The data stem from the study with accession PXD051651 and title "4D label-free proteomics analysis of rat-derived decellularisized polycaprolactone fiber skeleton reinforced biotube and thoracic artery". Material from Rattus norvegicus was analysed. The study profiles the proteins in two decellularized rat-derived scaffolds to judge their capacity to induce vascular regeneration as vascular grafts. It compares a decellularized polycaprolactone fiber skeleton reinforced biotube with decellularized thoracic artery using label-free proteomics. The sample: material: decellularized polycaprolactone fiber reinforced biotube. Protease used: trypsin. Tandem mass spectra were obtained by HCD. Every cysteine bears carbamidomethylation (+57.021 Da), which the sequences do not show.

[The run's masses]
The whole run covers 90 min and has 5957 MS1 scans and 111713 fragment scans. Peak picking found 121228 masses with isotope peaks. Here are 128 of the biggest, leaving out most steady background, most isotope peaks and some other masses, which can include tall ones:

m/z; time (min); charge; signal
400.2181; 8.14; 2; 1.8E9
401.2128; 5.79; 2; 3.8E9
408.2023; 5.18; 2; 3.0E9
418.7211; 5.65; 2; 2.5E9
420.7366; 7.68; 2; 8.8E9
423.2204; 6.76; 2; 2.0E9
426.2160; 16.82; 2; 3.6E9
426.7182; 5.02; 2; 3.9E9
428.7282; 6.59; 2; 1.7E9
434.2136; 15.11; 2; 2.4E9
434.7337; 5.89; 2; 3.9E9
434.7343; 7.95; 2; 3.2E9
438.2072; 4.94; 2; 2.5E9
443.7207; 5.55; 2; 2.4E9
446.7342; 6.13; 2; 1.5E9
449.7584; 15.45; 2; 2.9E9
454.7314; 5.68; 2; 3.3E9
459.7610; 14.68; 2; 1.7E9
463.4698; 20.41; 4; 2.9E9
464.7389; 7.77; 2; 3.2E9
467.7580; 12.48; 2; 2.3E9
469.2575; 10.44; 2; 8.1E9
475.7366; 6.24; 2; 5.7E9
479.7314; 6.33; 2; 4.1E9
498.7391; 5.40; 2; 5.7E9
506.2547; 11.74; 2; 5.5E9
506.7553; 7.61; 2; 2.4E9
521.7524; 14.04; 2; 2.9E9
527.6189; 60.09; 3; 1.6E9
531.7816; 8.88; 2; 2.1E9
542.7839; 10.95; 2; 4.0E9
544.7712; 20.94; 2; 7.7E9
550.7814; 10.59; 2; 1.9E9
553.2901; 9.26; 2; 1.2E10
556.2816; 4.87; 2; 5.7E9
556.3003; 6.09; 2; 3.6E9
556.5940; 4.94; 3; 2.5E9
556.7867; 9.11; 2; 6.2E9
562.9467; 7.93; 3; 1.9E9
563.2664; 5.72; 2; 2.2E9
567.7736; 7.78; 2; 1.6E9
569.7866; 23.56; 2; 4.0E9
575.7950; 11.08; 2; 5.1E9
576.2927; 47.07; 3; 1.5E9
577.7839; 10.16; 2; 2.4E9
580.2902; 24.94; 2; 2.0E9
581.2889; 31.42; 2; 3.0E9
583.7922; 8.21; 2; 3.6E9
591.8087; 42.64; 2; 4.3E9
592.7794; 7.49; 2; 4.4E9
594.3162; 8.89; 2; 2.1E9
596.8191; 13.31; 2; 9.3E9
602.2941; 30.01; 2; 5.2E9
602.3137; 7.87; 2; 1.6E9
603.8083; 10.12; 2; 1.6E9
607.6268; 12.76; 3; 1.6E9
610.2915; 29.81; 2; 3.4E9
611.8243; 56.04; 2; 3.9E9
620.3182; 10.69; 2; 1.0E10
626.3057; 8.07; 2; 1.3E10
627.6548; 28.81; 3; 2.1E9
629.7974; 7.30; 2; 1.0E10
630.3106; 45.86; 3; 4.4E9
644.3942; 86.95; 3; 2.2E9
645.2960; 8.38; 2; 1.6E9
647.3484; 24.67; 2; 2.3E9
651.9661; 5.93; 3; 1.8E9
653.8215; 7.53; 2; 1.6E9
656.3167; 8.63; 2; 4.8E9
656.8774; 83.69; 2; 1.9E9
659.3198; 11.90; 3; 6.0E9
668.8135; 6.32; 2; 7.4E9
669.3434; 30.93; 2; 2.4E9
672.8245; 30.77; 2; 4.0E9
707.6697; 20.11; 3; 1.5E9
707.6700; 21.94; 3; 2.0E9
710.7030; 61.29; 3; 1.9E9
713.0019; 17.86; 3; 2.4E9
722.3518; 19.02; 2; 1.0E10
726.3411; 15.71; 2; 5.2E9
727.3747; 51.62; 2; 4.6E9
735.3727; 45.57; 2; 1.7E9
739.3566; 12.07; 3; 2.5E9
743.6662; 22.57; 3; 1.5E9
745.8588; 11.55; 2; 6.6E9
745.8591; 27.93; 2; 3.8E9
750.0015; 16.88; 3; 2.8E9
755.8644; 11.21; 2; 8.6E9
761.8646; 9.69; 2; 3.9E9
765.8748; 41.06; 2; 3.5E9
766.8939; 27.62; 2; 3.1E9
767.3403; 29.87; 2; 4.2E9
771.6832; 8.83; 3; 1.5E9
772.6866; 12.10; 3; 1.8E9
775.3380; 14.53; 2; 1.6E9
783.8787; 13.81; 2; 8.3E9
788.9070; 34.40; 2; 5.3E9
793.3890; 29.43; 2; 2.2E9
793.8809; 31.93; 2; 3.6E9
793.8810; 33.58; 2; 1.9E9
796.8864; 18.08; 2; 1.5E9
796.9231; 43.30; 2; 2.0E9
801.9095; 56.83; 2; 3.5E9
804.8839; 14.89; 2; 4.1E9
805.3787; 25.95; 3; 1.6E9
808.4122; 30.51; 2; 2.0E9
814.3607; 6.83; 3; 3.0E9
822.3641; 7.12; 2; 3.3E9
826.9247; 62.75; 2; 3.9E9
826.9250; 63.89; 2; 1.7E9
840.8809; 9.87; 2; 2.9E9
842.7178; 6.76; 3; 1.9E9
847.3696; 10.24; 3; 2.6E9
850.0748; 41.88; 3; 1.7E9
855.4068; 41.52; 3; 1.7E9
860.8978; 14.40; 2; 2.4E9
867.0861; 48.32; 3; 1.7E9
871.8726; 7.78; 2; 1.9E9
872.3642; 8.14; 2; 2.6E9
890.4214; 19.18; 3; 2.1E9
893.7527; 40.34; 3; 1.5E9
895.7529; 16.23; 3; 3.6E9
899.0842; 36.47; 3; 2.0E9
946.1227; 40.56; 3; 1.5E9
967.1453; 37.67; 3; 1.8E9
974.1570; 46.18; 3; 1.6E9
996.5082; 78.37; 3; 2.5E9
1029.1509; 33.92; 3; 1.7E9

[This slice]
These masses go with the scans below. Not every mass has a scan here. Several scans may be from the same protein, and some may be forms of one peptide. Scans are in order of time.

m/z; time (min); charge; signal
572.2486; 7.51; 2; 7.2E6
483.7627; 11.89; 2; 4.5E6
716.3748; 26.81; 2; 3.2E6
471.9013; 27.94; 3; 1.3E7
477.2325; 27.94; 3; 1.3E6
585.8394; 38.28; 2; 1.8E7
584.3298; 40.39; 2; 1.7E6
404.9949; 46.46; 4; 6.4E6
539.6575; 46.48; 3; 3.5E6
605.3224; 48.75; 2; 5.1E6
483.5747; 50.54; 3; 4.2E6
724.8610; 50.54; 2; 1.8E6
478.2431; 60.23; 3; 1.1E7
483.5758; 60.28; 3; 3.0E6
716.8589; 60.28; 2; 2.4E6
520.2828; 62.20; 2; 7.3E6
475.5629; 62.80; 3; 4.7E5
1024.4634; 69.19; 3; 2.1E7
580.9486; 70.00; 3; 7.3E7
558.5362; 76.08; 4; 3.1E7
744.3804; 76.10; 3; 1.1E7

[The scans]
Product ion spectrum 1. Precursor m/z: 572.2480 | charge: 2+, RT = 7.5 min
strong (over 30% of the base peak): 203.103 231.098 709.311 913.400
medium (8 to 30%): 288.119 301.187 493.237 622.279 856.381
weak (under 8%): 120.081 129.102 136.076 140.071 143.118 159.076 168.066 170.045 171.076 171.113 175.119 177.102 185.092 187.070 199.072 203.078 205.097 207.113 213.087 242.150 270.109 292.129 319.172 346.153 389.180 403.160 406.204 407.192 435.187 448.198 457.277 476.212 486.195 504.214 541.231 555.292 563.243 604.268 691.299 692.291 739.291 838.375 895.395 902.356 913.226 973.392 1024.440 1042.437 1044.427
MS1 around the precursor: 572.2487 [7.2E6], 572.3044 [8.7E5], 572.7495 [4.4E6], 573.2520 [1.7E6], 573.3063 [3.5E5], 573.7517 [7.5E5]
Fragment ions: y1 +R 175.119, y3 +GS 319.172, y4 +S 406.204, y5 +S 493.237, y6 +E 622.279, y7 +S 709.311, y8 +F 856.381, y9 +G 913.400, y10 +E 1042.437, b2 +TE 231.098, b3 +G 288.119, b4 +F 435.187, y4-NH3 389.180, y5-NH3 476.212, y6-H2O 604.268, y7-H2O 691.299, y7-H2O++ 346.153, y8-H2O 838.375, y9-H2O 895.395, y9-H2O++ 448.198, y10-H2O 1024.440, b2-H2O 213.087, b3-H2O 270.109, b5-H2O 504.214, a2 203.103, a4 407.192, precursor-H2O++ 563.243, EG-CO internal 159.076, GF-CO internal 177.102, EG internal 187.070, GF internal 205.097, GFS internal 292.129, immonium F 120.081
Proposed sequence: TEGFSESSGSR (firm)
From: Collagen alpha-5(VI) chain (Col6a5, A0A0G2JTX7)

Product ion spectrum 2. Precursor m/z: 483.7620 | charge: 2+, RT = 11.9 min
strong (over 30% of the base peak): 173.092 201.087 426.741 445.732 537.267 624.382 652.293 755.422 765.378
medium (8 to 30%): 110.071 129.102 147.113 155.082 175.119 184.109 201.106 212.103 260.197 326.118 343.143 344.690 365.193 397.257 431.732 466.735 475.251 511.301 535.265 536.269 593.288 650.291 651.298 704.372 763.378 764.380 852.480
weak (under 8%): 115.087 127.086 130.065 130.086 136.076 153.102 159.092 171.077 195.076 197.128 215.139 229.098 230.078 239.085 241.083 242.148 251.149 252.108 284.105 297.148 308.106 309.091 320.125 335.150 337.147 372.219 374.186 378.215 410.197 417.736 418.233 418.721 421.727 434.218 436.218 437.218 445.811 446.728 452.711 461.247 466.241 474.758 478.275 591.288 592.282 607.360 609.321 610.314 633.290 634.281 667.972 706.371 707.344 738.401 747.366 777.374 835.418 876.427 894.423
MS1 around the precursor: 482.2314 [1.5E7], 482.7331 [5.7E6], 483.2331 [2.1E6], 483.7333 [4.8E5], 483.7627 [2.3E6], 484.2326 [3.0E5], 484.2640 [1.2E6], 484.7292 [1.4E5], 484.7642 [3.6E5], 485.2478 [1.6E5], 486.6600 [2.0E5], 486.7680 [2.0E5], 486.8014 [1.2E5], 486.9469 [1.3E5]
Fragment ions: y1 +K 147.113, y2 +L 260.197, y3 +H 397.257, y4 +N 511.301, y5 +L 624.382, y6 +M 755.422, y6++ 378.215, y7 +P 852.480, y7++ 426.741, b2 +NP 212.103, b3 +M 343.143, y1-H2O 129.102, y1-NH3 130.086, y5-NH3 607.360, y6-NH3 738.401, b2-NH3 195.076, b3-NH3 326.118, a2 184.109, precursor-H2O++ 474.758, precursor-NH3++ 475.251, LNH internal 365.193, LNHL internal 478.275, PMLNH internal 593.288, PMLNHL internal 706.371, immonium H 110.071
Proposed sequence: NPMLNHLK (firm)
From: Collagen alpha-5(VI) chain (Col6a5, A0A0G2JTX7)
Looks chimeric with: AELDTVCR/2 at m/z 482.23, with y1 175.119, b2 201.087, y2 335.150, y3 434.218, y4 535.265, y5 650.291, y6 763.378

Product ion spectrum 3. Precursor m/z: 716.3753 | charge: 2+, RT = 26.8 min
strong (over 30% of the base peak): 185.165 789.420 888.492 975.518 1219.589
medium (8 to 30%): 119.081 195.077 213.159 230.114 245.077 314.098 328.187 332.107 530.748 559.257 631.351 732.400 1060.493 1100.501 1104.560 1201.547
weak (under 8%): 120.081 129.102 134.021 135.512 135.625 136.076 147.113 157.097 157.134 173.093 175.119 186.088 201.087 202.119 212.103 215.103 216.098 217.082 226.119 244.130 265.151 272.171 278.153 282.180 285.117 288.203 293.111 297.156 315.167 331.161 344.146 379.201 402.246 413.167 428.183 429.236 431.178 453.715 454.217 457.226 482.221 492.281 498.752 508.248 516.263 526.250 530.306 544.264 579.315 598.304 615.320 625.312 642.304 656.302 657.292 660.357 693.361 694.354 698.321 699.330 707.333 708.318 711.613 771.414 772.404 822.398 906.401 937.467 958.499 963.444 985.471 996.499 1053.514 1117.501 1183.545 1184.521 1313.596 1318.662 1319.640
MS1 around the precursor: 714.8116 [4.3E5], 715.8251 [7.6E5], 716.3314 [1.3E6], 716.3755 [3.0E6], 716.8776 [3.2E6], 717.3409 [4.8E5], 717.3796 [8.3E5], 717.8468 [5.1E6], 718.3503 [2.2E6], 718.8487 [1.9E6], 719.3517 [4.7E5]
Fragment ions: y1 +R 175.119, y2 +L 288.203, y3 +N 402.246, y4 +Q 530.306, y5 +T 631.351, y6 +T 732.400, y7 +G 789.420, y8 +V 888.492, y9 +S 975.518, y10 +E 1104.560, y11 +D 1219.589, y12 +V 1318.662, b2 +LV 213.159, b3 +D 328.187, b4 +E 457.226, b5 +S 544.264, y7-H2O 771.414, y7-NH3 772.404, y9-NH3 958.499, b5-H2O 526.250, b6-H2O 625.312, a2 185.165, a4 429.236, a5 516.263, VG-CO internal 129.102, VG internal 157.097, TQ-CO internal 202.119, TQ-H2O internal 212.103, VD internal 215.103, ES internal 217.082, SVG-H2O internal 226.119, TQ internal 230.114, SVG internal 244.130, DE internal 245.077, DES-H2O internal 314.098, TTQ internal 331.161, DES internal 332.107, VDE internal 344.146, VDES internal 431.178
Proposed sequence: LVDESVGTTQNLR (firm)
From: Collagen alpha-5(VI) chain (Col6a5, A0A0G2JTX7)

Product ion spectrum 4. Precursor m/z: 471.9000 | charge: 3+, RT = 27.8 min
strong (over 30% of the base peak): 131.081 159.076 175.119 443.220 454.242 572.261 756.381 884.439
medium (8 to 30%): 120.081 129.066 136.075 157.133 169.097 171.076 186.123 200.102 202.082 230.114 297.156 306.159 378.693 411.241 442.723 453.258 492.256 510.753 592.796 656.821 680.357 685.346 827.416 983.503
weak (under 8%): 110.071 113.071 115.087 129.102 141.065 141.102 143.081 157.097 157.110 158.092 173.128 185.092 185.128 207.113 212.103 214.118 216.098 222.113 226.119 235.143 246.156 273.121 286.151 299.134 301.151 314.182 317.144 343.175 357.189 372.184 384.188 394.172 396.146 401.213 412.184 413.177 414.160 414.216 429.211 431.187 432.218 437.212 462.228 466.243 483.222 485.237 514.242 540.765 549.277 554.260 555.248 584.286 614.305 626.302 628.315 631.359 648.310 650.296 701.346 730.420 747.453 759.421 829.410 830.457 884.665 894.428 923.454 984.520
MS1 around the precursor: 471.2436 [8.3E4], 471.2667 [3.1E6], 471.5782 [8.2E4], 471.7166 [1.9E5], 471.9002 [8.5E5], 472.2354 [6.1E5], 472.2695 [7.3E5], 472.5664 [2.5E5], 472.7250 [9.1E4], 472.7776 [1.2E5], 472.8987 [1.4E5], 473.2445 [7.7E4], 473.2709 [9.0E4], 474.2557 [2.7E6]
Fragment ions: y1 +R 175.119, y2 +M 306.159, y3 +H 443.220, y3++ 222.113, y4 +E 572.261, y5 +I 685.346, y5++ 343.175, y6 +A 756.381, y6++ 378.693, y7 +A 827.416, y7++ 414.216, y8 +G 884.439, y8++ 442.723, y9 +V 983.503, y9++ 492.256, y10++ +N 549.277, y11++ +S 592.796, y12++ +A 628.315, y13++ +G 656.821, b2 +TG 159.076, b3 +A 230.114, b4 +S 317.144, b5 +N 431.187, y1-NH3 158.092, y10-NH3++ 540.765, y11-NH3++ 584.286, y13-NH3++ 648.310, b2-H2O 141.065, b3-H2O 212.103, b4-H2O 299.134, b5-H2O 413.177, b5-NH3 414.160, a2 131.081, AA-CO internal 115.087, GA internal 129.066, VG-CO internal 129.102, AA internal 143.081, VG internal 157.097, AI-CO internal 157.133, AI internal 185.128, NV-CO internal 186.123, GAA internal 200.102, SN internal 202.082, NV internal 214.118, GAS internal 216.098, ASN internal 273.121, SNV internal 301.151, immonium H 110.071
Proposed sequence: TGASNVGAAIEHMR (firm)
From: Collagen alpha-5(VI) chain (Col6a5, A0A0G2JTX7)

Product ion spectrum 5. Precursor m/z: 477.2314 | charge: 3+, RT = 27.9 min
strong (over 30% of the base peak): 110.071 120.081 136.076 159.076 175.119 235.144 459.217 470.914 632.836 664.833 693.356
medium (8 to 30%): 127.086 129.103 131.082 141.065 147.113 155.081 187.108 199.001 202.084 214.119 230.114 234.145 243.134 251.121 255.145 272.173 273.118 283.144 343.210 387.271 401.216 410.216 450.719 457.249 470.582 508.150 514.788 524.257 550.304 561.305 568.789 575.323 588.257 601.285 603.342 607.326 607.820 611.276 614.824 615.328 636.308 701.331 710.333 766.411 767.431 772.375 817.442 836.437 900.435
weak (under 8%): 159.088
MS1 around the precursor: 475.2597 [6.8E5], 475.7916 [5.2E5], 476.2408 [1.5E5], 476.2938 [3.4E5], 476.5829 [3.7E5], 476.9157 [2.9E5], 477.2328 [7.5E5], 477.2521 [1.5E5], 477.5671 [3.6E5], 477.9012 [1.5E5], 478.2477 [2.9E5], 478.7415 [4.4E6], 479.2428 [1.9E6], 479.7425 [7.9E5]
Against scan 4, this peptide measures about 15.99 Da heavier. The peaks in common include scan 4's b2, b3 and y1. Moved by the same mass: scan 4's y3 to 459.217, y4 to 588.257, y5 to 701.331, y6 to 772.375, y8 to 900.435.
Fragment ions: y1 +R 175.119, y3 +HM[Oxidation] 459.217, y4 +E 588.257, y5 +I 701.331, y6 +A 772.375, y8 +GA 900.435, y8++ 450.719, y12++ 636.308, y13++ +G 664.833, b2 +TG 159.076, b3 +A 230.114, y4-CH4SO 524.257, y8-CH4SO 836.437, b2-H2O 141.065, a2 131.082, ASN internal 273.118, immonium H 110.071
Proposed sequence: TGASNVGAAIEHM[Oxidation]R (firm)
From: Collagen alpha-5(VI) chain (Col6a5, A0A0G2JTX7)

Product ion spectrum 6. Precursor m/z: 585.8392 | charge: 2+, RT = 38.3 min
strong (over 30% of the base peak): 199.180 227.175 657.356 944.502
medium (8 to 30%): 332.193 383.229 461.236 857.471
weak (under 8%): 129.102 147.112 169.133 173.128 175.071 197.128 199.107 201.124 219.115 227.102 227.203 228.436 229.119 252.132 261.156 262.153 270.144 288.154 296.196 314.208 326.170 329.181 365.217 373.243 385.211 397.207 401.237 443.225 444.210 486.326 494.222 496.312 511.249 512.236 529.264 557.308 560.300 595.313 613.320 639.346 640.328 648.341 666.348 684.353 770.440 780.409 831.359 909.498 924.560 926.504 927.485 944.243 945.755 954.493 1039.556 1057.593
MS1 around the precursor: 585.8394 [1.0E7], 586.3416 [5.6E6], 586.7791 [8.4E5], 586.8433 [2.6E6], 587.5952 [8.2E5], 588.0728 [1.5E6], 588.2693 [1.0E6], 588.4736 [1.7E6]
Fragment ions: y1 +K 147.112, y2 +N 261.156, y3 +A 332.193, y4 +E 461.236, y5 +V 560.300, y6 +P 657.356, y6++ 329.181, y7 +L 770.440, y8 +S 857.471, y9 +S 944.502, y10 +I 1057.593, b2 +II 227.175, b3 +S 314.208, b4 +S 401.237, y1-H2O 129.102, y4-H2O 443.225, y4-NH3 444.210, y6-H2O 639.346, y6-NH3 640.328, y9-NH3 927.485, b3-H2O 296.196, b4-H2O 383.229, b5-H2O 496.312, a2 199.180, a4 373.243, PV-CO internal 169.133, IS-CO internal 173.128, SS internal 175.071, PV internal 197.128, IS internal 201.124, VE internal 229.119, ISS-H2O internal 270.144, ISS internal 288.154, PVE internal 326.170, PVEA internal 397.207, PVEAN internal 511.249
Proposed sequence: IISSLPVEANK (firm)
From: Collagen alpha-5(VI) chain (Col6a5, A0A0G2JTX7)

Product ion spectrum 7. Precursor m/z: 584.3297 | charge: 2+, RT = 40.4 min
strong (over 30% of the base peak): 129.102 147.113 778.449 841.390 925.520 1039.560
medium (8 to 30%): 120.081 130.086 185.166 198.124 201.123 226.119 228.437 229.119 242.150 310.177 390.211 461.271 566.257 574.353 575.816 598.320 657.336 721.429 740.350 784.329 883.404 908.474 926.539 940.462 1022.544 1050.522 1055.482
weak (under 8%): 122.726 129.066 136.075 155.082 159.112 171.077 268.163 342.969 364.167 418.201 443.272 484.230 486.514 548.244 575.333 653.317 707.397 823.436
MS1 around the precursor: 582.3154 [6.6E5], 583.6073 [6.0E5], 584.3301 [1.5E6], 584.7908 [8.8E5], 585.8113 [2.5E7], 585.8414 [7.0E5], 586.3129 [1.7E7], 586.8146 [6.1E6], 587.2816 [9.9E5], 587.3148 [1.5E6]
Fragment ions: y1 +K 147.113, y5 461.271, y6 +I 574.353, y7 +F 721.429, y8 +G 778.449, y9 +F 925.520, y10 +N 1039.560, b3 +KNF 390.211, b6 +GFI 707.397, b9 +GGS 908.474, y1-H2O 129.102, y1-NH3 130.086, y10-NH3 1022.544, b2-NH3 226.119, precursor-H2O++ 575.333, precursor-NH3++ 575.816, SL internal 201.123, immonium F 120.081
Proposed sequence: KNFGFIGGSLK (firm)
From: Collagen alpha-5(VI) chain (Col6a5, A0A0G2JTX7)

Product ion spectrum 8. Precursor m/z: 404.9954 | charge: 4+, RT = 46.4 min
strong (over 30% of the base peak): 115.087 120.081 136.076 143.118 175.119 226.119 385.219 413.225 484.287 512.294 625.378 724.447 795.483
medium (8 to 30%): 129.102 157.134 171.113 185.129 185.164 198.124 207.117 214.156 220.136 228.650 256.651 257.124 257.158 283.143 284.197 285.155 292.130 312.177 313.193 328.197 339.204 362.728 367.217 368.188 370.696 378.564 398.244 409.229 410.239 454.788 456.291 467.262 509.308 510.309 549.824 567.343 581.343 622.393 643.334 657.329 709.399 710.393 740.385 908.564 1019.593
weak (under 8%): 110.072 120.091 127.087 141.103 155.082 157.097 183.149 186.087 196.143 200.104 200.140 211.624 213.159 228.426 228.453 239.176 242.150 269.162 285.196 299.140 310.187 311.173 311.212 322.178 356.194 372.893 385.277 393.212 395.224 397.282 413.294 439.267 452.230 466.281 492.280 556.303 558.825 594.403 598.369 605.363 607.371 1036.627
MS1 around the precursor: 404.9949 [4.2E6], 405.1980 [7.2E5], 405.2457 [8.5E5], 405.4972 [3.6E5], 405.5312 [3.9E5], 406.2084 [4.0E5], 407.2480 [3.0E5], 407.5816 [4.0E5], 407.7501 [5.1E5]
Fragment ions: y1 +R 175.119, y2 +H 312.177, y3 +T 413.225, y3++ 207.117, y4 +V 512.294, y4++ 256.651, y5 +L 625.378, y5++ 313.193, y6 +V 724.447, y6++ 362.728, y7 +A 795.483, y7++ 398.244, y8 +I 908.564, y8++ 454.788, y9 +Q 1036.627, y10++ +P 567.343, y10+++ 378.564, b2 +KA 200.140, b3 +Q 328.197, b4 +G 385.219, b5 +V 484.287, b6 +P 581.343, b7 +Q 709.399, y5-H2O 607.371, y9-NH3 1019.593, y10-NH3++ 558.825, b3-H2O 310.187, b3-NH3 311.173, b5-H2O 466.281, b5-NH3 467.262, a5 456.291, GV-CO internal 129.102, AV-CO internal 143.118, GV internal 157.097, IA-CO internal 157.134, AV internal 171.113, IA internal 185.129, VL-CO internal 185.164, QG internal 186.087, PQ-CO internal 198.124, AQ internal 200.104, VL internal 213.159, QI-CO internal 214.156, PQ internal 226.119, QI internal 242.150, AQG internal 257.124, IAV internal 284.197, QGV internal 285.155, PQI internal 339.204, AQGV internal 356.194, IAVL internal 397.282, PQIA internal 410.239, PQIAV internal 509.308, PQIAVL internal 622.393, immonium H 110.072
Proposed sequence: KAQGVPQIAVLVTHR (firm)
From: Collagen alpha-5(VI) chain (Col6a5, A0A0G2JTX7)

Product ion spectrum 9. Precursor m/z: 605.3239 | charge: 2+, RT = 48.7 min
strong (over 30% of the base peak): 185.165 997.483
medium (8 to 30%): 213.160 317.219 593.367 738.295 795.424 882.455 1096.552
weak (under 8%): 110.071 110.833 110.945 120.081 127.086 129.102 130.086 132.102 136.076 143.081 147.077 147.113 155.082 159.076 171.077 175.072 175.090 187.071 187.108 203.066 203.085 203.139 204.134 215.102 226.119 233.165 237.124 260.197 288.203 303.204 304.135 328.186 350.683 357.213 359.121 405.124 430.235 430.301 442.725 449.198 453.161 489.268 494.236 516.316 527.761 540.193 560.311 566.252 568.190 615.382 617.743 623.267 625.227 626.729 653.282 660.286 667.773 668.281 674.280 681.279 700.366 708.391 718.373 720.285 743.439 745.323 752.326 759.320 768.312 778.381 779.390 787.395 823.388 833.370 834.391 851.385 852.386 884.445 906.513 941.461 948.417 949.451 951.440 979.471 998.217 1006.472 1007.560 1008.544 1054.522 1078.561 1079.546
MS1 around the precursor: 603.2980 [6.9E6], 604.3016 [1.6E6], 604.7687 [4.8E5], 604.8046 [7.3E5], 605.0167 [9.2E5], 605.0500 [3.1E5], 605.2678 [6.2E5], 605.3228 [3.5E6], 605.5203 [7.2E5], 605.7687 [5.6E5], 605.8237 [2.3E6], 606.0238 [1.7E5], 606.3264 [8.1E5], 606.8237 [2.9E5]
Fragment ions: y1 +K 147.113, y2 +I 260.197, y3 +G 317.219, y4 +L 430.301, y5 +Y 593.367, y6 +D 708.391, y7 +S 795.424, y8 +S 882.455, y9 +D 997.483, y10 +V 1096.552, b2 +LV 213.160, b3 +D 328.186, y1-H2O 129.102, y1-NH3 130.086, y9-H2O 979.471, a2 185.165, SS-CO internal 147.077, SS internal 175.072, VD-CO internal 187.108, DS internal 203.066, VD internal 215.102, DSSD internal 405.124, SSDY internal 453.161, immonium Y 136.076
Proposed sequence: LVDSSDYLGIK (firm)
From: Collagen alpha-5(VI) chain (Col6a5, A0A0G2JTX7)

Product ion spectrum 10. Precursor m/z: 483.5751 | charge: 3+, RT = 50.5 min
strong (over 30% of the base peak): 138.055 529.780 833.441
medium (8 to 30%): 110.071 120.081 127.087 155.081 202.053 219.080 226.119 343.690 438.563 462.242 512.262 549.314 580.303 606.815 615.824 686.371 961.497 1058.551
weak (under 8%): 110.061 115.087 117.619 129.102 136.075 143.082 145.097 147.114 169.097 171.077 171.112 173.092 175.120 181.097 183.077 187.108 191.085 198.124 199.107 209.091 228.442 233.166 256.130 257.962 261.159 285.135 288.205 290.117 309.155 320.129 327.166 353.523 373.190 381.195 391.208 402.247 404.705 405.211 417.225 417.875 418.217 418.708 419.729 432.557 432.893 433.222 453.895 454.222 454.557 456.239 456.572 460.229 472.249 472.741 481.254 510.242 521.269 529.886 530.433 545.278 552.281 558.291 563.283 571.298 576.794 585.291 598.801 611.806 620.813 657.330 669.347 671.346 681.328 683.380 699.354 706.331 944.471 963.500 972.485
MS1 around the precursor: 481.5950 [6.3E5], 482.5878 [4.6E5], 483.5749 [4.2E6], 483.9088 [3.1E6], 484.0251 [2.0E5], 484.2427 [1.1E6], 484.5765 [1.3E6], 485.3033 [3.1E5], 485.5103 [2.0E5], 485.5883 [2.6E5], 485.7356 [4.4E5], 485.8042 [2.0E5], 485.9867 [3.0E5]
Fragment ions: y1 +R 175.120, y2 +L 288.205, y3 +N 402.247, y4 +F 549.314, y5 +H 686.371, y5++ 343.690, y6 +F 833.441, y6++ 417.225, y7 +Q 961.497, y7++ 481.254, y8 +P 1058.551, y8++ 529.780, y9++ +T 580.303, y10++ +A 615.824, b2 +AM[Oxidation] 219.080, b3 +A 290.117, y5-NH3 669.347, y7-NH3 944.471, y7-NH3++ 472.741, y8-NH3++ 521.269, y9-H2O++ 571.298, y10-H2O++ 606.815, b2-CH4SO 155.081, b3-CH4SO 226.119, b4-CH4SO 327.166, b6-CH4SO 552.281, a2 191.085, precursor-CH4SO+++ 462.242, AT-CO internal 145.097, TP-CO internal 171.112, AT internal 173.092, TP-H2O internal 181.097, TP internal 199.107, FH internal 285.135, M[Oxidation]AT internal 320.129, PQF internal 373.190, PQFH internal 510.242, HFNL internal 512.262, immonium H 110.071, immonium F 120.081
Proposed sequence: AM[Oxidation]ATPQFHFNLR (firm)
From: Collagen alpha-5(VI) chain (Col6a5, A0A0G2JTX7)

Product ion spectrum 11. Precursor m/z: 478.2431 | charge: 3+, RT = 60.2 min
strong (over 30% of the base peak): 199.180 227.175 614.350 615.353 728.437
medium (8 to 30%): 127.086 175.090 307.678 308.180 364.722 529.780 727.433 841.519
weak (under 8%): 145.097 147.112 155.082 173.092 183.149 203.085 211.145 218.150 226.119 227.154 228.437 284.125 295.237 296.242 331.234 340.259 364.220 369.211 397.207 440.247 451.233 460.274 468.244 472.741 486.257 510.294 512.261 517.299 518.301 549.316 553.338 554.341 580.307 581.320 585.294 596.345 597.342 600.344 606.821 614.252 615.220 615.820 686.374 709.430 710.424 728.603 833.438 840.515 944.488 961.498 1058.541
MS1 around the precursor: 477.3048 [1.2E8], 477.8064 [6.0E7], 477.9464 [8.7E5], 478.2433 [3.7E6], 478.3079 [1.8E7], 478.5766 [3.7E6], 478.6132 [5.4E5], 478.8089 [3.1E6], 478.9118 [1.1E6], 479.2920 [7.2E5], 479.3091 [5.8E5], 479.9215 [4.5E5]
Compared with scan 10, the neutral mass is about 16.00 Da lighter. The peaks in common include that scan's y4, y5, y6, y7, y8, y8++, y9++ and y10++. Shifted by that mass: scan 10's b2 to 203.085.
Fragment ions: y4 549.316, y5 +H 686.374, y6 +F 833.438, y7 +Q 961.498, y8 +P 1058.541, y8++ 529.780, y9++ +T 580.307, y10++ +A 615.820, b2 +AM 203.085, y7-NH3 944.488, y7-NH3++ 472.741, y10-H2O++ 606.821, a2 175.090
Proposed sequence: AMATPQFHFNLR (good)
From: Collagen alpha-5(VI) chain (Col6a5, A0A0G2JTX7)

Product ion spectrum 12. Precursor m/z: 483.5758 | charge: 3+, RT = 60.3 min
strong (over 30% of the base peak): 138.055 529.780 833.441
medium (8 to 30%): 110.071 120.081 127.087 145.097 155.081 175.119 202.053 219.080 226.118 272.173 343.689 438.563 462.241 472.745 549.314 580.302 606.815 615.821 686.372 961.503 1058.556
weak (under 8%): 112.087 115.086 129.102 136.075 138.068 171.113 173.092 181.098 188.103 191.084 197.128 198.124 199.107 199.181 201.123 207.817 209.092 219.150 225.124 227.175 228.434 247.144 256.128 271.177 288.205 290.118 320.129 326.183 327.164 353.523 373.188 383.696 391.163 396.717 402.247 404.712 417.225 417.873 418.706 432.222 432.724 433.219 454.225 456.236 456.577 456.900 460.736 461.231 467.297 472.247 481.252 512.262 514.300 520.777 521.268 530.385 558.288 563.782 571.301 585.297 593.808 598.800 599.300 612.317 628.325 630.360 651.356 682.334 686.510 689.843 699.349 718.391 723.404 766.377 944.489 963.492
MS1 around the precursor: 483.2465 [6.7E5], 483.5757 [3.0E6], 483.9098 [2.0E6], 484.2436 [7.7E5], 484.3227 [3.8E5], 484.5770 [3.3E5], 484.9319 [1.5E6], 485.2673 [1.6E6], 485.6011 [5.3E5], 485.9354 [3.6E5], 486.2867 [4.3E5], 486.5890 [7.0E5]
The same precursor as scan 10, but 10 min later. Recurring here: that scan's y6, y6++, y7, y7++, y8, y8++, y9++ and y10++.
Fragment ions: y1 +R 175.119, y2 +L 288.205, y3 +N 402.247, y4 +F 549.314, y5 +H 686.372, y5++ 343.689, y6 +F 833.441, y6++ 417.225, y7 +Q 961.503, y7++ 481.252, y8 +P 1058.556, y8++ 529.780, y9++ +T 580.302, y10++ +A 615.821, b2 +AM[Oxidation] 219.080, b3 +A 290.118, b4 +T 391.163, y2-NH3 271.177, y7-NH3++ 472.745, y8-NH3++ 521.268, y9-H2O++ 571.301, y10-H2O++ 606.815, b2-CH4SO 155.081, b3-CH4SO 226.118, b4-CH4SO 327.164, b7-CH4SO 699.349, a2 191.084, precursor-CH4SO+++ 462.241, AT-CO internal 145.097, TP-CO internal 171.113, AT internal 173.092, TP-H2O internal 181.098, TP internal 199.107, M[Oxidation]AT internal 320.129, PQF internal 373.188, HFNL internal 512.262, immonium H 110.071, immonium R-NH3 112.087, immonium F 120.081
Proposed sequence: AM[Oxidation]ATPQFHFNLR (firm)
From: Collagen alpha-5(VI) chain (Col6a5, A0A0G2JTX7)

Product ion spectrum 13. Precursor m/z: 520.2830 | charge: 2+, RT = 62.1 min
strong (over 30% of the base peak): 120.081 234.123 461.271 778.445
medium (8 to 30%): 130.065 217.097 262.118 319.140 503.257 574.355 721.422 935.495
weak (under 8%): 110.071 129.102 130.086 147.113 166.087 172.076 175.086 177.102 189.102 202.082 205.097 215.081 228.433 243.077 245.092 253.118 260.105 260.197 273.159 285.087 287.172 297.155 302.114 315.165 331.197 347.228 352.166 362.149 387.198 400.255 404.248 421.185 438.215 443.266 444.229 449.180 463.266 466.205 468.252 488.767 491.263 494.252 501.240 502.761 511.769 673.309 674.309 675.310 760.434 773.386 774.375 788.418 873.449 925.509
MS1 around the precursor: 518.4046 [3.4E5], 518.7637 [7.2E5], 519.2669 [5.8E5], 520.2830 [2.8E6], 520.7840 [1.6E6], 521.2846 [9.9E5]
Relative to scan 7, this peptide measures about 128.09 Da lighter. Shared peaks include that scan's y1, y5, y6, y7, y8 and y9. Shifted by that mass: that scan's b3 to 262.118 (b2 here).
Fragment ions: y1 +K 147.113, y2 +L 260.197, y3 +S 347.228, y4 +G 404.248, y5 +G 461.271, y6 +I 574.355, y7 +F 721.422, y8 +G 778.445, y9 +F 925.509, b2 +NF 262.118, b3 +G 319.140, b4 +F 466.205, y1-H2O 129.102, y1-NH3 130.086, y8-H2O 760.434, b2-NH3 245.092, b3-NH3 302.114, b4-NH3 449.180, a2 234.123, a4 438.215, precursor-NH3++ 511.769, FG-CO internal 177.102, GGS internal 202.082, FG internal 205.097, IGGS internal 315.165, FGF internal 352.166, immonium F 120.081
Proposed sequence: NFGFIGGSLK (firm)
From: Collagen alpha-5(VI) chain (Col6a5, A0A0G2JTX7)

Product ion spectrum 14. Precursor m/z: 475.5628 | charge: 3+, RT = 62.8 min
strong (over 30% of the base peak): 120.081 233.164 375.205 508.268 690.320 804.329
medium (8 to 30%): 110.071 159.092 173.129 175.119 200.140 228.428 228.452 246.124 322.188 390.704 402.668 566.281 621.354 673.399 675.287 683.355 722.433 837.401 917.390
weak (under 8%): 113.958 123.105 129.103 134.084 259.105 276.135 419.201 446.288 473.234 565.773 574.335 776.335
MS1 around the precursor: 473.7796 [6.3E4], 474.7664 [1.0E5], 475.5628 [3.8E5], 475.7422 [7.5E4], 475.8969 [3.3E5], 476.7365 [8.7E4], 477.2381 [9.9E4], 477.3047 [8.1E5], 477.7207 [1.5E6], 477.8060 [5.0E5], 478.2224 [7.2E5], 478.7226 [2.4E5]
Fragment ions: y1 +R 175.119, y2 +F 322.188, y3 +W 508.268, y4 +I 621.354, y8++ 565.773, b5 675.287, b6 +E 804.329, b6++ 402.668, y3-NH3++ 246.124, a6 776.335, immonium H 110.071, immonium F 120.081, immonium W 159.092
Proposed sequence: FFHENEIWFR (firm)
From: Coagulation factor XII (F12, D3ZTE0)

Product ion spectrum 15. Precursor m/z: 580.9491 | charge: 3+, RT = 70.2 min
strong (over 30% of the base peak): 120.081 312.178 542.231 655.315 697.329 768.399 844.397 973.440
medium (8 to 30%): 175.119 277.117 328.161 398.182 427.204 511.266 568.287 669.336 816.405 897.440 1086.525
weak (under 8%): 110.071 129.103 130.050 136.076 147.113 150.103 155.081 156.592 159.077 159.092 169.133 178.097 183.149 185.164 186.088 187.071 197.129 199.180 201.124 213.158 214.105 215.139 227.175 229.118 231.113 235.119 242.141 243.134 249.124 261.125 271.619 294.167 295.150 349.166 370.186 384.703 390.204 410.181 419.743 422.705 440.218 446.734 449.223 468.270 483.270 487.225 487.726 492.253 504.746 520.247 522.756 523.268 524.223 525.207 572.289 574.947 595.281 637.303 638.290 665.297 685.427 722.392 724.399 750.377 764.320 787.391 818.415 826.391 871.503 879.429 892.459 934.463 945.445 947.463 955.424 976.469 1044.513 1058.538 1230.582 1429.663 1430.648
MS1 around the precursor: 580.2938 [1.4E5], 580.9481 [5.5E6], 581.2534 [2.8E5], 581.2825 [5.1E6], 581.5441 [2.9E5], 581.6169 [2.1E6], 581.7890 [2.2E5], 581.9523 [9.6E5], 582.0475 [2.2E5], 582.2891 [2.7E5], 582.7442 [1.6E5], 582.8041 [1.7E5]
Fragment ions: y1 +R 175.119, y2 +H 312.178, y2++ 156.592, y3 +D 427.204, y3++ 214.105, y5 +VE 655.315, y5++ 328.161, y6 +L 768.399, y6++ 384.703, y2-H2O 294.167, y2-NH3 295.150, y3-NH3 410.181, y5-H2O 637.303, y5-NH3 638.290, b5-H2O 524.223, b5-NH3 525.207, GT internal 159.077, LV-CO internal 185.164, LL-CO internal 199.180, VE-CO internal 201.124, LV internal 213.158, LL internal 227.175, VE internal 229.118, immonium H 110.071
Proposed sequence: PCLNGGTCLLVEDHR (tentative)
From: Coagulation factor XII (F12, D3ZTE0), if the peptide is right

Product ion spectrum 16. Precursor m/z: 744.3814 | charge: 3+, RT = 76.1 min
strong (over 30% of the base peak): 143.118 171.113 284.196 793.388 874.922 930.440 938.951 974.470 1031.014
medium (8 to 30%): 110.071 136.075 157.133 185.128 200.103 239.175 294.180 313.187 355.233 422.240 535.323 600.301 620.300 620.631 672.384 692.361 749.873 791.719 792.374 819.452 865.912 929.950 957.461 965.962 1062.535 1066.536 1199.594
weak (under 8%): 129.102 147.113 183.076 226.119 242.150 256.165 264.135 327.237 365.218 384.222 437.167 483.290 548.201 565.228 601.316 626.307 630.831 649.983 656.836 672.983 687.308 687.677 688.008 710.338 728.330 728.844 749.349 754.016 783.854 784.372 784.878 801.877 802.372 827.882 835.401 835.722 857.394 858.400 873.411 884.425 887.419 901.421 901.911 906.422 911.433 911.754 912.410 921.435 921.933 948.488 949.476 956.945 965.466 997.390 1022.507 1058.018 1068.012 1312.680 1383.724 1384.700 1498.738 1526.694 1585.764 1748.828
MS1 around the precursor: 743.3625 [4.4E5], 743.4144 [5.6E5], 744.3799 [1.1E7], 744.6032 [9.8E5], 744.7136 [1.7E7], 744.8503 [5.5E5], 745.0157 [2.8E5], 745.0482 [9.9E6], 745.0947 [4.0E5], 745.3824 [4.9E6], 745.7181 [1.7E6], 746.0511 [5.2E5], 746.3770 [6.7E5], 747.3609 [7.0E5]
Fragment ions: y1 +K 147.113, y2 +F 294.180, y3 +A 365.218, y4 +G 422.240, y5 +L 535.323, y6 +H 672.384, y7 +F 819.452, y8 +E 948.488, y9 +N 1062.535, y10 +H 1199.594, y10++ 600.301, y11 +L 1312.680, y11++ 656.836, y12 +A 1383.724, y12++ 692.361, y13 +D 1498.738, y13++ 749.873, y14 +S 1585.764, y14++ 793.388, y15 +Y 1748.828, y15++ 874.922, y16++ +Q 938.951, y17++ +A 974.470, y17+++ 649.983, y18++ +L 1031.014, y18+++ 687.677, y19++ +A 1066.536, b2 +VA 171.113, b3 +L 284.196, b4 +A 355.233, b5 +Q 483.290, y1-H2O 129.102, y14-NH3++ 784.878, y15-H2O++ 865.912, y16-H2O++ 929.950, y16-NH3++ 930.440, y17-H2O++ 965.466, y17-NH3++ 965.962, y18-NH3++ 1022.507, y19-NH3++ 1058.018, a2 143.118, a4 327.237, AL-CO internal 157.133, AL internal 185.128, AQ internal 200.103, LGA internal 242.150, ALA internal 256.165, LAQ internal 313.187, ALAQ internal 384.222, YSDA internal 437.167, immonium H 110.071, immonium Y 136.075, y18+++ isotope 688.008
Proposed sequence: VALAQYSDALHNEFHLGAFK (firm)
From: Collagen alpha-5(VI) chain (Col6a5, A0A0G2JTX7)

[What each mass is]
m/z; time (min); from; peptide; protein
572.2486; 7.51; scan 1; TEGFSESSGSR; Col6a5
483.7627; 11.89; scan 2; NPMLNHLK; Col6a5
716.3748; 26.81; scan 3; LVDESVGTTQNLR; Col6a5
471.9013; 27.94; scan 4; TGASNVGAAIEHMR; Col6a5
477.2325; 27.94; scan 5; TGASNVGAAIEHM[Oxidation]R; Col6a5
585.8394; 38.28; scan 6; IISSLPVEANK; Col6a5
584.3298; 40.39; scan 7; KNFGFIGGSLK; Col6a5
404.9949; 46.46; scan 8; KAQGVPQIAVLVTHR; Col6a5
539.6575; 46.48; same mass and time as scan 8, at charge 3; KAQGVPQIAVLVTHR; Col6a5
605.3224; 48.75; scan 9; LVDSSDYLGIK; Col6a5
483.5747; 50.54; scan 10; AM[Oxidation]ATPQFHFNLR; Col6a5
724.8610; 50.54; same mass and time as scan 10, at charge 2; AM[Oxidation]ATPQFHFNLR; Col6a5
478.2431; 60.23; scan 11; AMATPQFHFNLR; Col6a5
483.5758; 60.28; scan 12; AM[Oxidation]ATPQFHFNLR; Col6a5
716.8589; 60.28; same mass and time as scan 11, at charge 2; AMATPQFHFNLR; Col6a5
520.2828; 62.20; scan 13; NFGFIGGSLK; Col6a5
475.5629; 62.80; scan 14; FFHENEIWFR; F12
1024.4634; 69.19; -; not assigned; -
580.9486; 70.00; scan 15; PCLNGGTCLLVEDHR (uncertain); F12, if the peptide is right
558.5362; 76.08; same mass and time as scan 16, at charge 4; VALAQYSDALHNEFHLGAFK; Col6a5
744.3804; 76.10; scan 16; VALAQYSDALHNEFHLGAFK; Col6a5

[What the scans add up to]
- Scans 1, 2, 3, 4, 5, 6, 7, 8, 9, 10, 11, 12, 13 and 16: 11 peptides of Collagen alpha-5(VI) chain (Col6a5, A0A0G2JTX7). These scans cover residues 34-44, 56-66, 69-88, 91-109, 179-190, 266-278 and 335-374 of its 2635 residues.